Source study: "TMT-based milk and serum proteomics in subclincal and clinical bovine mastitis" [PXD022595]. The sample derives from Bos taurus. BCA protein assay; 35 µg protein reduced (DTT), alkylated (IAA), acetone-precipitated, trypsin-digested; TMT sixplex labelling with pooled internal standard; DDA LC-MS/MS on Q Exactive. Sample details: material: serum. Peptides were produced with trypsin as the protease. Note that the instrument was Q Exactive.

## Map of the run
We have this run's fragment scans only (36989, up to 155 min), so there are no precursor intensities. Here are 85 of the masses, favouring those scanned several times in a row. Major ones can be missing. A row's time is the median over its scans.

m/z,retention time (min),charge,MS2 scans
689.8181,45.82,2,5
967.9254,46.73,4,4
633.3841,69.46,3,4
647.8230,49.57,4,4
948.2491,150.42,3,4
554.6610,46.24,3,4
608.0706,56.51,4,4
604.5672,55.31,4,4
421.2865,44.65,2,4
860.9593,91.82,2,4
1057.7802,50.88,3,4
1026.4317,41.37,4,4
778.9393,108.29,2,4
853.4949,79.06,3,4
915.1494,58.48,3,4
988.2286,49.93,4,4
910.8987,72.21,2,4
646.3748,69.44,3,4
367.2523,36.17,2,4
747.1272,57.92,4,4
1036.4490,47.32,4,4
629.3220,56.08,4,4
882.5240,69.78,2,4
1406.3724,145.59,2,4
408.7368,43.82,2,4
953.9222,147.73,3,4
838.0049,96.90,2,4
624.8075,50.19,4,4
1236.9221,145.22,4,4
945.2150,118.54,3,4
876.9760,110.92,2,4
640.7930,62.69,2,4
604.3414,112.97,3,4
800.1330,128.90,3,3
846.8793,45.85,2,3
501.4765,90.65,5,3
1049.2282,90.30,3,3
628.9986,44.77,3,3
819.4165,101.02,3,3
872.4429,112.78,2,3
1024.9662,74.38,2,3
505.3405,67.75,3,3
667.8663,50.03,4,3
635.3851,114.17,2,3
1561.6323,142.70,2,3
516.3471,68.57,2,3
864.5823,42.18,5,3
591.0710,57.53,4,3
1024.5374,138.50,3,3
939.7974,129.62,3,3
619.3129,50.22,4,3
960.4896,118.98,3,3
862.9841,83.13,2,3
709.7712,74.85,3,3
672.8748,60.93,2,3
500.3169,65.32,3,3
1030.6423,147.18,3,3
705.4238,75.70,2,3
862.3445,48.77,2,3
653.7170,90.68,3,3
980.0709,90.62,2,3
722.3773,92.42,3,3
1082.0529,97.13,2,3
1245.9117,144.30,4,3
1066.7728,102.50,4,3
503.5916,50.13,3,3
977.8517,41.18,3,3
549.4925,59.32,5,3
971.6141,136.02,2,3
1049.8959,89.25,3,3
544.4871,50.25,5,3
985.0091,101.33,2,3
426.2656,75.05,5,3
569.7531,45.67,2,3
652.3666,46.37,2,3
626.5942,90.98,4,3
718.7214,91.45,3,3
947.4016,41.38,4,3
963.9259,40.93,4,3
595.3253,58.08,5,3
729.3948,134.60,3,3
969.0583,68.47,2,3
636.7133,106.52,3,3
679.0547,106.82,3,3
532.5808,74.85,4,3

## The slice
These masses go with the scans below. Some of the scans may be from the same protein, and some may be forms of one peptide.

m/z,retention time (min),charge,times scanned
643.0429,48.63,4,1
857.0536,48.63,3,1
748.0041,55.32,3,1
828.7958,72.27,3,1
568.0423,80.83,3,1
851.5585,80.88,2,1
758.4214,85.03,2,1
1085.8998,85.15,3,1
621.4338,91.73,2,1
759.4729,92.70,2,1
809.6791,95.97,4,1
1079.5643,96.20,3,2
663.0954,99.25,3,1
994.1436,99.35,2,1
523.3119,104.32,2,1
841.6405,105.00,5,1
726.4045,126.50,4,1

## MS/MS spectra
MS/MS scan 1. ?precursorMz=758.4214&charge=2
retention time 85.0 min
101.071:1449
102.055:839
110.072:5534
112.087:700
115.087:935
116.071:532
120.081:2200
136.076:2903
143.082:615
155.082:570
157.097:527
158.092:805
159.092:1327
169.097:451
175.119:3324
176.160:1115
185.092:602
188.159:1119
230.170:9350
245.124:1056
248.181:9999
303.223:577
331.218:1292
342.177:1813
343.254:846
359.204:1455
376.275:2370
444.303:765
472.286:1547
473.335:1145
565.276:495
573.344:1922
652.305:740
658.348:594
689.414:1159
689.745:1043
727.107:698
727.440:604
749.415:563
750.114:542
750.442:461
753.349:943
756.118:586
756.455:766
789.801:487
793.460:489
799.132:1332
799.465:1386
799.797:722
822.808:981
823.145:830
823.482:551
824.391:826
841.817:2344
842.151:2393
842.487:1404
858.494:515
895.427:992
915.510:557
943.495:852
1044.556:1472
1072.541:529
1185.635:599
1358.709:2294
Candidate: [TMT6plex]-IEENVEELRR (prob. 85%)
Fragment assignments:
102.06  E immonium
112.09  R-NH3 immonium
158.09  y1-NH3
175.12  y1
230.17  tag ion
331.22  y2
343.25  b1
444.30  y3
573.34  y4
749.42  p-H2O^2+
915.51  y7
943.50  b6
1044.56  y8
1072.54  b7
1185.64  b8

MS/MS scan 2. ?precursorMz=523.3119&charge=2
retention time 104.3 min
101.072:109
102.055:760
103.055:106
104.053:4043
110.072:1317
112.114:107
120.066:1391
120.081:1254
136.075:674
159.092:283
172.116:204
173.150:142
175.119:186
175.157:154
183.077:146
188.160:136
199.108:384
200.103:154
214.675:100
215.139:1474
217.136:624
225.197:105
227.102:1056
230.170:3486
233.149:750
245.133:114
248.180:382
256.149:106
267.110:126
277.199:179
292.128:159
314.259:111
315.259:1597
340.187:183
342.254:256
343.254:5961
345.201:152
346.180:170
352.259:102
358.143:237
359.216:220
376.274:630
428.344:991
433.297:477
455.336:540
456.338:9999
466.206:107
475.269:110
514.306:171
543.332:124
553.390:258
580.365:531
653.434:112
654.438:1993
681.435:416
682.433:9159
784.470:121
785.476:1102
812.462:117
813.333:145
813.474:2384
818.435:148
Candidate: [TMT6plex]-LIPEMLT (prob. 98%)
Fragment assignments:
102.06  y1-H2O
104.05  M immonium
120.07  y1
199.11  internal PE-CO
215.14  y2-H2O
217.14  internal ML-CO
227.10  internal PE
230.17  tag ion
233.15  y2
245.13  internal ML
315.26  a1
340.19  internal IPE
343.25  b1
346.18  y3-H2O
358.14  internal PEM
428.34  a2
456.34  b2
514.31  p-H2O^2+
553.39  b3
654.44  a4
682.43  b4
785.48  a5
813.47  b5

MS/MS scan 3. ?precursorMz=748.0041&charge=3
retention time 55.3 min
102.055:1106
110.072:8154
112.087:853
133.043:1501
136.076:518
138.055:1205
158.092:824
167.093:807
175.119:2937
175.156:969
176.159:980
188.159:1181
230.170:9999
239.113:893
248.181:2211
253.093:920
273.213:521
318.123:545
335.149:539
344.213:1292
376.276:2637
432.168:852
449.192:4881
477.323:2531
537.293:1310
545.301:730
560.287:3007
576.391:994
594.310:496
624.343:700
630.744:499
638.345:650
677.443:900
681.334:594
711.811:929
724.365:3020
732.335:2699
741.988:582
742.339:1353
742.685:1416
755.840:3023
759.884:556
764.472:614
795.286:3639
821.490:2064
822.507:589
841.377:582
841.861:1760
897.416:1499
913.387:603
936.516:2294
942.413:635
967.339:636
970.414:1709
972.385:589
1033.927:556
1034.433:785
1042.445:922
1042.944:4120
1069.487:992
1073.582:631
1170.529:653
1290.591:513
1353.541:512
Candidate: [TMT6plex]-NTDGDK[TMT6plex]WGDAC[Carbamidomethyl]DNC[Carbamidomethyl]R (prob. 99%)
Fragment assignments:
112.09  R-NH3 immonium
133.04  C(cam) immonium
158.09  y1-NH3
175.12  y1
230.17  tag ion
318.12  y2-NH3
335.15  y2
344.21  b1
432.17  y3-NH3
449.19  y3
545.30  b6^2+
560.29  b3
638.35  b7^2+
724.37  b9^2+
732.34  b5
755.84  y10^2+
759.88  b10^2+
795.29  y6
841.86  y12^2+
897.42  b12^2+
967.34  y8

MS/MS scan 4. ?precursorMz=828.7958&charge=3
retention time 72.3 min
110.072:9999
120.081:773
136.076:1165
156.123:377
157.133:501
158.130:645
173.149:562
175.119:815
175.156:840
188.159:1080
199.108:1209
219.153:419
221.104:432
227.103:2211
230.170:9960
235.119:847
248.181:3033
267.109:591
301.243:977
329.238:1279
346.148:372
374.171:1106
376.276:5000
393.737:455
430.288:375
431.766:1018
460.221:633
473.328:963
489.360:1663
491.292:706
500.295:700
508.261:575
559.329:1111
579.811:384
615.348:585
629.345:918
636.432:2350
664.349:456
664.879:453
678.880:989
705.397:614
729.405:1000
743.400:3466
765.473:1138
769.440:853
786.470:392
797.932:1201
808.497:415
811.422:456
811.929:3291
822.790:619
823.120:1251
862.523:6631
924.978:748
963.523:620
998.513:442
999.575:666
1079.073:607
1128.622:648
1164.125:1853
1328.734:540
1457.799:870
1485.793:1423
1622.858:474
Candidate: [TMT6plex]-VTEARPGSMVVEHPEFLK[TMT6plex] (prob. 99%)
Fragment assignments:
110.07  H immonium
120.08  F immonium
199.11  internal PE-CO
227.10  internal PE
230.17  tag ion
235.12  internal HP
267.11  internal EH
301.24  a1
329.24  b1
374.17  internal PEF
376.28  y1
393.74  b5^2+
430.29  b2
431.77  y5^2+
489.36  y2
491.29  y6-H2O^2+
500.30  y6^2+
559.33  b3
579.81  b9^2+
629.35  b10^2+
636.43  y3
678.88  b11^2+
729.41  y10^2+
743.40  b12^2+
765.47  y4
769.44  b5-NH3
786.47  b5
811.93  b13^2+
822.79  p-H2O^3+
823.12  p-NH3^3+
862.52  y5
924.98  b15^2+
963.52  y15^2+
998.51  b16^2+
999.58  y6
1128.62  y7
1457.80  y10
1485.79  b12
1622.86  b13

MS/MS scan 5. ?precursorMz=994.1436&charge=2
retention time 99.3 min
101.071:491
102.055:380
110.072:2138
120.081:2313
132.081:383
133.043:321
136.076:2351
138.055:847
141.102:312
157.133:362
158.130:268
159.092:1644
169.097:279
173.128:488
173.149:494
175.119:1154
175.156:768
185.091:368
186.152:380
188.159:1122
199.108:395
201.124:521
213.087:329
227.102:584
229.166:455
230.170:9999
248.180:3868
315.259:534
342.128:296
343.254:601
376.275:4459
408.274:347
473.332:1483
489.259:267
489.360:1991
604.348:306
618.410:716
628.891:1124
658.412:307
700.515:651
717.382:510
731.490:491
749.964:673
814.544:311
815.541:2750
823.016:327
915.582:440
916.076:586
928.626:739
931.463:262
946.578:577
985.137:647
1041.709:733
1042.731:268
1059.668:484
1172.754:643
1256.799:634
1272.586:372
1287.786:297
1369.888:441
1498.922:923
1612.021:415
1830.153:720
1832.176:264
Candidate: [TMT6plex]-LK[TMT6plex]DILSQLEIK[TMT6plex] (prob. 99%)
Fragment assignments:
101.07  Q immonium
102.06  E immonium
230.17  tag ion
315.26  a1
343.25  b1
376.28  y1
489.36  y2
618.41  y3
628.89  b7^2+
700.52  b2
731.49  y4
749.96  b9^2+
815.54  b3
823.02  y10^2+
928.63  b4
946.58  y6
985.14  p-H2O^2+
1041.71  b5
1059.67  y7
1172.75  y8
1256.80  b7
1287.79  y9
1369.89  b8
1498.92  b9
1612.02  b10

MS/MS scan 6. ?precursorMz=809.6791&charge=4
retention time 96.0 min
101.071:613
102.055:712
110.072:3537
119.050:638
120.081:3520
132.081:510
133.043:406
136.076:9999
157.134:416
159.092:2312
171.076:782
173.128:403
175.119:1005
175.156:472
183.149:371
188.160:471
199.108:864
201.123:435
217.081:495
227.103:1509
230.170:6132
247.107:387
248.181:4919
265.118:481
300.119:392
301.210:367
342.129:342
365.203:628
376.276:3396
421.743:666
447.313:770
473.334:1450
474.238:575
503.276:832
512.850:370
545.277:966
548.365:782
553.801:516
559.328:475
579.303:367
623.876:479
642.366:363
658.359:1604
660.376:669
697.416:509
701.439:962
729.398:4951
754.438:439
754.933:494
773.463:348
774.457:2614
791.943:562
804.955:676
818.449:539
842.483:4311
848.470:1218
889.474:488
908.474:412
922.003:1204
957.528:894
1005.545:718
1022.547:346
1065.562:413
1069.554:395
Candidate: [TMT6plex]-EDALALYTSEAFSTNFK[TMT6plex]DPETAK[TMT6plex] (prob. 99%)
Fragment assignments:
102.06  E immonium
120.08  F immonium
136.08  Y immonium
199.11  internal PE-CO
217.08  internal SE
227.10  internal PE
230.17  tag ion
247.11  internal YT-H2O
265.12  internal YT
342.13  internal DPE
376.28  y1
447.31  y2
474.24  b2
545.28  b3
548.37  y3
623.88  y7^2+
658.36  b4
660.38  y4-NH3
729.40  b5
774.46  y5
804.96  y10^2+
842.48  b6
848.47  y11^2+
922.00  y12^2+
957.53  y13^2+
1005.55  b7
1065.56  y15^2+

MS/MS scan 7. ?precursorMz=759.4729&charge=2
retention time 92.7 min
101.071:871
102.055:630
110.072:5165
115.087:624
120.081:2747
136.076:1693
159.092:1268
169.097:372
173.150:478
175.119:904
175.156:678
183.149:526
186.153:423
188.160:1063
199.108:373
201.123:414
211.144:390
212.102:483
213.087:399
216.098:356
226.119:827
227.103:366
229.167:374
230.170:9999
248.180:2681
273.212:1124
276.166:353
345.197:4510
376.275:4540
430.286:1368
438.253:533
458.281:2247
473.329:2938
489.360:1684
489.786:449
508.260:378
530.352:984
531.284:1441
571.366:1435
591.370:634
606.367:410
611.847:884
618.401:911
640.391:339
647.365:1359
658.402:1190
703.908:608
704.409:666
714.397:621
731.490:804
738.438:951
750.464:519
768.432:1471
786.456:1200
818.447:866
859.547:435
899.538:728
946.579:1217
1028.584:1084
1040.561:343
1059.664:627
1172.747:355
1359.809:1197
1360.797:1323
Candidate: [TMT6plex]-DILSQLEIK[TMT6plex] via the M+1 peak (prob. 99%)
Fragment assignments:
101.07  Q immonium
102.06  E immonium
230.17  tag ion
345.20  b1
376.28  y1
430.29  a2
458.28  b2
489.36  y2
571.37  b3
618.40  y3
640.39  b4-H2O
658.40  b4
731.49  y4
750.46  p-NH3^2+
786.46  b5
859.55  y5
899.54  b6
946.58  y6
1028.58  b7
1059.66  y7
1172.75  y8

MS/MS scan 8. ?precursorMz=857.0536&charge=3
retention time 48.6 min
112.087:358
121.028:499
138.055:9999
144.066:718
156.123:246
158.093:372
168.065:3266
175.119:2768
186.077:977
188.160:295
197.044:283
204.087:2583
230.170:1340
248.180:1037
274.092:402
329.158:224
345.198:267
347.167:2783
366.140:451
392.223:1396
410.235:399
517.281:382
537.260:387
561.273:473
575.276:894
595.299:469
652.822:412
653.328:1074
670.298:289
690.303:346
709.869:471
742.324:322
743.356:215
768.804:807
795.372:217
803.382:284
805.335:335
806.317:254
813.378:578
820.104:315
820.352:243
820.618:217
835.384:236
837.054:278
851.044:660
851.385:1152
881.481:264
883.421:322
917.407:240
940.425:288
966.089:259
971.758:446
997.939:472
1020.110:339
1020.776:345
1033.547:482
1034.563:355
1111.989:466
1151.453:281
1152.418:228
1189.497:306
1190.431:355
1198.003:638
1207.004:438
Candidate: [TMT6plex]-DTDK[TMT6plex]DGRGDAC[Carbamidomethyl]DDDIDGDR (prob. 99%)
Fragment assignments:
112.09  R-NH3 immonium
158.09  y1-NH3
175.12  y1
230.17  tag ion
329.16  y3-H2O
345.20  b1
347.17  y3
517.28  b5^2+
561.27  b3
575.28  y5
670.30  y16^3+
690.30  y6
709.87  b9^2+
742.32  y18^3+
768.80  y14^2+
805.34  y7
851.04  p-H2O^3+
851.39  p-NH3^3+
940.43  b13^2+
997.94  b14^2+
1033.55  b5
1111.99  b16^2+
1189.50  b18-NH3^2+
1198.00  b18^2+

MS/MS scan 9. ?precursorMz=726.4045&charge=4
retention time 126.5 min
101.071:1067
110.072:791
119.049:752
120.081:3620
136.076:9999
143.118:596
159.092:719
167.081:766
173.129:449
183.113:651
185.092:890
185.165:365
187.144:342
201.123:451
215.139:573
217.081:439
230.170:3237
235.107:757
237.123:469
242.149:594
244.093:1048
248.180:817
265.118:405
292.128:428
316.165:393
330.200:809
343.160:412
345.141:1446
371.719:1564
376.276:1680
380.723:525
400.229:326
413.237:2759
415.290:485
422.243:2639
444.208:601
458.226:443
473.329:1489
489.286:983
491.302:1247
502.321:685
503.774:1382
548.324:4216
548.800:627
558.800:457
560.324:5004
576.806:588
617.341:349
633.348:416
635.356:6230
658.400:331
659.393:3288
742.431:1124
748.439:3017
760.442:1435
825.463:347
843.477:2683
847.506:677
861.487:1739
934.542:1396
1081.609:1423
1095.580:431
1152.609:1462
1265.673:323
Candidate: [TMT6plex]-STAAVTTYAGIITDQVFSVLSGK[TMT6plex]D (prob. 90%)
Fragment assignments:
101.07  Q immonium
120.08  F immonium
136.08  Y immonium
173.13  internal VT-CO
183.11  internal VT-H2O
187.14  internal IT-CO
201.12  internal VT
215.14  internal IT
217.08  internal TD
230.17  tag ion
235.11  internal YA
237.12  internal TY-CO
242.15  internal AAV
244.09  internal DQ
265.12  internal TY
292.13  internal YAG
343.16  internal DQV
345.14  internal TDQ
444.21  internal TDQV
458.23  internal ITDQ
489.29  b3
491.30  y2
502.32  internal SGK[TMT6plex]
548.32  y3
560.32  b4
617.34  y4-H2O
635.36  y4
659.39  b5
742.43  b6-H2O
748.44  y5
760.44  b6
843.48  b7-H2O
847.51  y6
861.49  b7
934.54  y7
1081.61  y8
1095.58  b9
1152.61  b10

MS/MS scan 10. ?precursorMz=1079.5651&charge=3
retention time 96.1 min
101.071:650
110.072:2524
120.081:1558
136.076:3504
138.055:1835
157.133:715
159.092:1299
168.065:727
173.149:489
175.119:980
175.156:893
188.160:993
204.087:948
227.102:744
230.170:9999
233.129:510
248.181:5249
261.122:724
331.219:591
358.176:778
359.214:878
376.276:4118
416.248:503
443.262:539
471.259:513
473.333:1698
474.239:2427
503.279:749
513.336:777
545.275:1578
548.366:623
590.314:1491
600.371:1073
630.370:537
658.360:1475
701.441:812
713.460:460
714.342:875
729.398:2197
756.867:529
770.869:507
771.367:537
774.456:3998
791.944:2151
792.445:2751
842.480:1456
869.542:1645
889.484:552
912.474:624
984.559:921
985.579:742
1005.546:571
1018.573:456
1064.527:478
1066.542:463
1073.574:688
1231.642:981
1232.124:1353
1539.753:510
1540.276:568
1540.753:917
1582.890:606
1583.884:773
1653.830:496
Against scan 6, this peptide measures about 0.99 Da heavier. The peaks in common include that scan's b3, b4, b5, b6, b7, y1, y3 and y5.
Candidate: [TMT6plex]-EDALALYTSEAFSTN[Deamidated]FK[TMT6plex]DPETAK[TMT6plex] (prob. 80%)
Fragment assignments:
120.08  F immonium
136.08  Y immonium
230.17  tag ion
331.22  a1
359.21  b1
376.28  y1
474.24  b2
545.28  b3
548.37  y3
630.37  a4
658.36  b4
729.40  b5
774.46  y5
842.48  b6
889.48  y6
1005.55  b7
1073.57  p-H2O^3+
1232.12  b18^2+

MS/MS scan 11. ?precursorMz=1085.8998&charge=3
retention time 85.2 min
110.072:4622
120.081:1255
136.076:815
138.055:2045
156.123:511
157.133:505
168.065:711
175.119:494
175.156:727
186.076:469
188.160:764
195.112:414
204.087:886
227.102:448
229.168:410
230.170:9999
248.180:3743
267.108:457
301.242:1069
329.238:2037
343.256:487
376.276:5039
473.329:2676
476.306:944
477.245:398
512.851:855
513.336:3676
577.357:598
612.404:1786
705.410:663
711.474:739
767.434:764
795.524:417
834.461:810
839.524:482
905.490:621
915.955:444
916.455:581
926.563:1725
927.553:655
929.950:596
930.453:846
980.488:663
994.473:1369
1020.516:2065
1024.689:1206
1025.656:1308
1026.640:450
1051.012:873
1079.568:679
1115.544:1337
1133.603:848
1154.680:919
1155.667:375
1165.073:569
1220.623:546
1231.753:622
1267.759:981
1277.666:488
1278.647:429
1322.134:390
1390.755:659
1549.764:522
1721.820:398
Candidate: [TMT6plex]-VFTQEADLSGITDDHELEVSQVVHK[TMT6plex] via the M+1 peak (prob. 99%)
Fragment assignments:
110.07  H immonium
120.08  F immonium
230.17  tag ion
267.11  internal HE
301.24  a1
329.24  b1
376.28  y1
476.31  b2
513.34  y2
577.36  b3
612.40  y3
705.41  b4
711.47  y4
767.43  y11^2+
834.46  b5
839.52  y5
905.49  b6
926.56  y6
929.95  b15^2+
930.45  b15^2+ isotope
994.47  b16^2+
1020.52  b7
1051.01  b17^2+
1079.57  p-H2O^3+
1115.54  b18^2+
1133.60  b8
1154.68  y8
1165.07  b19^2+
1220.62  b9
1267.76  y9
1277.67  b10
1322.13  b22^2+
1390.76  b11
1721.82  b14

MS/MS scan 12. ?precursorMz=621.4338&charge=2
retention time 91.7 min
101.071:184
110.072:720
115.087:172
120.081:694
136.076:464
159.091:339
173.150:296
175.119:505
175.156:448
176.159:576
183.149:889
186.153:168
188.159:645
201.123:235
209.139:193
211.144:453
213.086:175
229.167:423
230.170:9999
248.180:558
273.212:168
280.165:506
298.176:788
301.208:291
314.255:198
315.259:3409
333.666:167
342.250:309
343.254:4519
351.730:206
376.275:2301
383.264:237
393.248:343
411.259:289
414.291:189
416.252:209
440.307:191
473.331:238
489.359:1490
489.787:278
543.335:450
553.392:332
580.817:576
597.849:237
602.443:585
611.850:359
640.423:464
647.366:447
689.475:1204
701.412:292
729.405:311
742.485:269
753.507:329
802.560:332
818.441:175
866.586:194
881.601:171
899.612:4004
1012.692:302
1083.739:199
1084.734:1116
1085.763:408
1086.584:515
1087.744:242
Candidate: [TMT6plex]-LPLSILK[TMT6plex] (prob. 99%)
Fragment assignments:
183.15  internal PL-CO
201.12  internal LS
211.14  internal PL
230.17  tag ion
280.17  internal PLS-H2O
298.18  internal PLS
315.26  a1
343.25  b1
376.28  y1
411.26  internal PLSI
440.31  b2
489.36  y2
553.39  b3
602.44  y3
640.42  b4
689.48  y4
753.51  b5
802.56  y5
866.59  b6
881.60  y6-H2O
899.61  y6

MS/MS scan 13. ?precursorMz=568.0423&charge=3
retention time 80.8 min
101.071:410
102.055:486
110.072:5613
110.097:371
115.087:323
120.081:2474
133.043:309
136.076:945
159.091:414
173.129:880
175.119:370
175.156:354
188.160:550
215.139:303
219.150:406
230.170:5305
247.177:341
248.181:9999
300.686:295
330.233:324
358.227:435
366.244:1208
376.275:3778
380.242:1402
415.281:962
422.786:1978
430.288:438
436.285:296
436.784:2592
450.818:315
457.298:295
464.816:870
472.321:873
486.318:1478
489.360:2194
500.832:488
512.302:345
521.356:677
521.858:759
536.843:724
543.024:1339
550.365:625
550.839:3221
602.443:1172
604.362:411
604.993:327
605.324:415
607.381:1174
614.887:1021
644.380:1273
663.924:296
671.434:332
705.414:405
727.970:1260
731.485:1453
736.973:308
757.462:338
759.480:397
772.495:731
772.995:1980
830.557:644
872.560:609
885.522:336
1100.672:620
Candidate: [TMT6plex]-VDAK[TMT6plex]VEIIK[TMT6plex] (prob. 98%)
Fragment assignments:
102.06  E immonium
230.17  tag ion
366.24  y4^2+
376.28  y1
436.78  b4^2+
486.32  b5^2+
489.36  y2
550.84  b6^2+
602.44  y3
607.38  b7^2+
663.92  b8^2+
731.49  y4
830.56  y5
872.56  b4
1100.67  b6

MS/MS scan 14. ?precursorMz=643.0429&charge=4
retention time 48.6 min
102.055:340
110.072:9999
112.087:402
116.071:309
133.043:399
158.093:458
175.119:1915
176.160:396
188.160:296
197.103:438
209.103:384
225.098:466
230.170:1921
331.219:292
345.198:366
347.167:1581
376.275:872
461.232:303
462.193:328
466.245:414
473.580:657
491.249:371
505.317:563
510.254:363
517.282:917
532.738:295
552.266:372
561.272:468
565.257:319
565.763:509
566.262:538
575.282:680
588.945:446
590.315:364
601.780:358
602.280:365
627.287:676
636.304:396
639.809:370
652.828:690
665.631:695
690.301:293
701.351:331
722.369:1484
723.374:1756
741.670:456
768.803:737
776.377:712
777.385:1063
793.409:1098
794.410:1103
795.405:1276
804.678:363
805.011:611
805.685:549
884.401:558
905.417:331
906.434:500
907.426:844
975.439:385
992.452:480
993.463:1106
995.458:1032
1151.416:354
The same neutral mass as scan 8, at another charge and at about the same time. Shared peaks include that scan's b1, b3, b5^2+, y1, y3, y5, y6 and y14^2+.
Candidate: [TMT6plex]-DTDK[TMT6plex]DGRGDAC[Carbamidomethyl]DDDIDGDR (prob. 99%)
Fragment assignments:
112.09  R-NH3 immonium
133.04  C(cam) immonium
158.09  y1-NH3
175.12  y1
230.17  tag ion
345.20  b1
347.17  y3
462.19  y4
473.58  b9^3+
517.28  b5^2+
561.27  b3
575.28  y5
588.95  b12^3+
627.29  b13^3+
665.63  b14^3+
690.30  y6
701.35  b9-NH3^2+
741.67  b16^3+
768.80  y14^2+
1151.42  y10

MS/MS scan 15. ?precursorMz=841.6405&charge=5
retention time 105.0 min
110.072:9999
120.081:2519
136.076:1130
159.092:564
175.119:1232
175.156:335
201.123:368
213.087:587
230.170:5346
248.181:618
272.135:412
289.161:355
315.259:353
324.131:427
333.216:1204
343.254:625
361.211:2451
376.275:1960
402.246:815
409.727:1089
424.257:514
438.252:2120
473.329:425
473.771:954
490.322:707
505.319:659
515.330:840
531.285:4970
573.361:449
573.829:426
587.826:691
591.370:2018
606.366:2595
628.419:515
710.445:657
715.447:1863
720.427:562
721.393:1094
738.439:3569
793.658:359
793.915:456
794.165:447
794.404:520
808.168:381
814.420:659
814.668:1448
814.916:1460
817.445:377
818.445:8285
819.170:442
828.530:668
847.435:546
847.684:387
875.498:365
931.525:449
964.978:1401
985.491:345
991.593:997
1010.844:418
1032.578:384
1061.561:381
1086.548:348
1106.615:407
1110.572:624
Candidate: no reliable match

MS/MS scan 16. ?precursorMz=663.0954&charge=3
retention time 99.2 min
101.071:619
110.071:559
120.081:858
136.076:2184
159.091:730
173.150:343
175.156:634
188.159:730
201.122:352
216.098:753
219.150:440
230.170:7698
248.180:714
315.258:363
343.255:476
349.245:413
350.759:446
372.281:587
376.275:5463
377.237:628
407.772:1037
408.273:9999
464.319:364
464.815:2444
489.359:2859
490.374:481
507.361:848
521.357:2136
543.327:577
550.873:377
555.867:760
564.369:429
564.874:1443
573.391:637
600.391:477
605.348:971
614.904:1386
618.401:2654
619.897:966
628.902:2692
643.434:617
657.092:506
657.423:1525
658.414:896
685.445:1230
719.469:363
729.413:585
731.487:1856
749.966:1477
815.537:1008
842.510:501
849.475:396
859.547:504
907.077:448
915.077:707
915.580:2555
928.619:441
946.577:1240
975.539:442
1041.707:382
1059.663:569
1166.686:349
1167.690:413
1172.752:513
The same neutral mass as scan 5, in a different charge state and at about the same time. Recurring here: that scan's b9^2+, y1, y2, y3, y4, y6, y7 and y8.
Candidate: [TMT6plex]-LK[TMT6plex]DILSQLEIK[TMT6plex] (prob. 99%)
Fragment assignments:
101.07  Q immonium
201.12  internal LS
216.10  internal SQ
230.17  tag ion
315.26  a1
343.26  b1
350.76  b2^2+
376.28  y1
408.27  b3^2+
464.82  b4^2+
489.36  y2
521.36  b5^2+
555.87  b6-H2O^2+
564.87  b6^2+
600.39  y3-H2O
618.40  y3
619.90  b7-H2O^2+
628.90  b7^2+
657.09  p-H2O^3+
657.42  p-NH3^3+
685.45  b8^2+
731.49  y4
749.97  b9^2+
815.54  b3
859.55  y5
928.62  b4
946.58  y6
1041.71  b5
1059.66  y7
1172.75  y8

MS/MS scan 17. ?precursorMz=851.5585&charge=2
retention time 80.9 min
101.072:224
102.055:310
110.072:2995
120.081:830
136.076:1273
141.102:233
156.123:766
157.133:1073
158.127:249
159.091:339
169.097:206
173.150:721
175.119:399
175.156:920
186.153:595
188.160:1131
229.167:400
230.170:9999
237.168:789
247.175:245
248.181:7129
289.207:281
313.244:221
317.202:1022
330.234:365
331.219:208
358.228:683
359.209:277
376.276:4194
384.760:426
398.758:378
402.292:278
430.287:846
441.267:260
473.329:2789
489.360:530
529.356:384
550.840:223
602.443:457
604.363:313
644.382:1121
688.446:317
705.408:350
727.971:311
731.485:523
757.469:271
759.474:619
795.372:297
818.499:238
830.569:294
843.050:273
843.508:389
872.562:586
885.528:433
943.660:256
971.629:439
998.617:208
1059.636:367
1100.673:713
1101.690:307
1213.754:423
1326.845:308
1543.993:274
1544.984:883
The same neutral mass as scan 13, at another charge and at about the same time. Recurring here: scan 13's b4, b6, b6^2+, y1, y2, y3 and y4.
Candidate: [TMT6plex]-VDAK[TMT6plex]VEIIK[TMT6plex] (prob. 99%)
Fragment assignments:
102.06  E immonium
230.17  tag ion
376.28  y1
489.36  y2
550.84  b6^2+
602.44  y3
731.49  y4
843.05  p-NH3^2+
872.56  b4
971.63  b5
1100.67  b6
1213.75  b7
1326.85  b8

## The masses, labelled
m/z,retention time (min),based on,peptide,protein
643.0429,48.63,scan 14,[TMT6plex]-DTDK[TMT6plex]DGRGDAC[Carbamidomethyl]DDDIDGDR,COMP
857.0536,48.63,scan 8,[TMT6plex]-DTDK[TMT6plex]DGRGDAC[Carbamidomethyl]DDDIDGDR,COMP
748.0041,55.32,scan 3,[TMT6plex]-NTDGDK[TMT6plex]WGDAC[Carbamidomethyl]DNC[Carbamidomethyl]R,COMP
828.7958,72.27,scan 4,[TMT6plex]-VTEARPGSMVVEHPEFLK[TMT6plex],GSN
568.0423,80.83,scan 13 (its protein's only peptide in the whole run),[TMT6plex]-VDAK[TMT6plex]VEIIK[TMT6plex],PCLO (rests on one peptide)
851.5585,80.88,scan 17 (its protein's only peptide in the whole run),[TMT6plex]-VDAK[TMT6plex]VEIIK[TMT6plex],PCLO (rests on one peptide)
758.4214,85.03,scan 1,[TMT6plex]-IEENVEELRR,APOA4
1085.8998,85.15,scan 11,[TMT6plex]-VFTQEADLSGITDDHELEVSQVVHK[TMT6plex] via the M+1 peak,SERPINA3-8
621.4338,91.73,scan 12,[TMT6plex]-LPLSILK[TMT6plex],GLYCAM1 (or a close relative)
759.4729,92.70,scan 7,[TMT6plex]-DILSQLEIK[TMT6plex] via the M+1 peak,SERPINA3-8
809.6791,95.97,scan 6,[TMT6plex]-EDALALYTSEAFSTNFK[TMT6plex]DPETAK[TMT6plex],SERPINA3-8
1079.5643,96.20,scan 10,[TMT6plex]-EDALALYTSEAFSTN[Deamidated]FK[TMT6plex]DPETAK[TMT6plex] (uncertain),"SERPINA3-8, if the peptide is right"
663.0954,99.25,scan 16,[TMT6plex]-LK[TMT6plex]DILSQLEIK[TMT6plex],SERPINA3-8
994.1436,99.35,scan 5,[TMT6plex]-LK[TMT6plex]DILSQLEIK[TMT6plex],SERPINA3-8
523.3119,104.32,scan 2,[TMT6plex]-LIPEMLT,SERPINA3-8
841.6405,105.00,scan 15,unknown,-
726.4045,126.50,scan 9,[TMT6plex]-STAAVTTYAGIITDQVFSVLSGK[TMT6plex]D,APOC2

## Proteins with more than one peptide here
- Scans 2, 5, 6, 7, 11 and 16: 5 peptides of Serpin A3-8 (SERPINA3-8, A6QPQ2). These scans cover residues 152-174, 288-294, 321-331 and 333-357 of its 418 residues. Scan 10 may belong here too.
- Scans 3, 8 and 14: 2 peptides of Cartilage oligomeric matrix protein (COMP, P35445). These scans cover residues 337-351 and 360-378 of its 756 residues.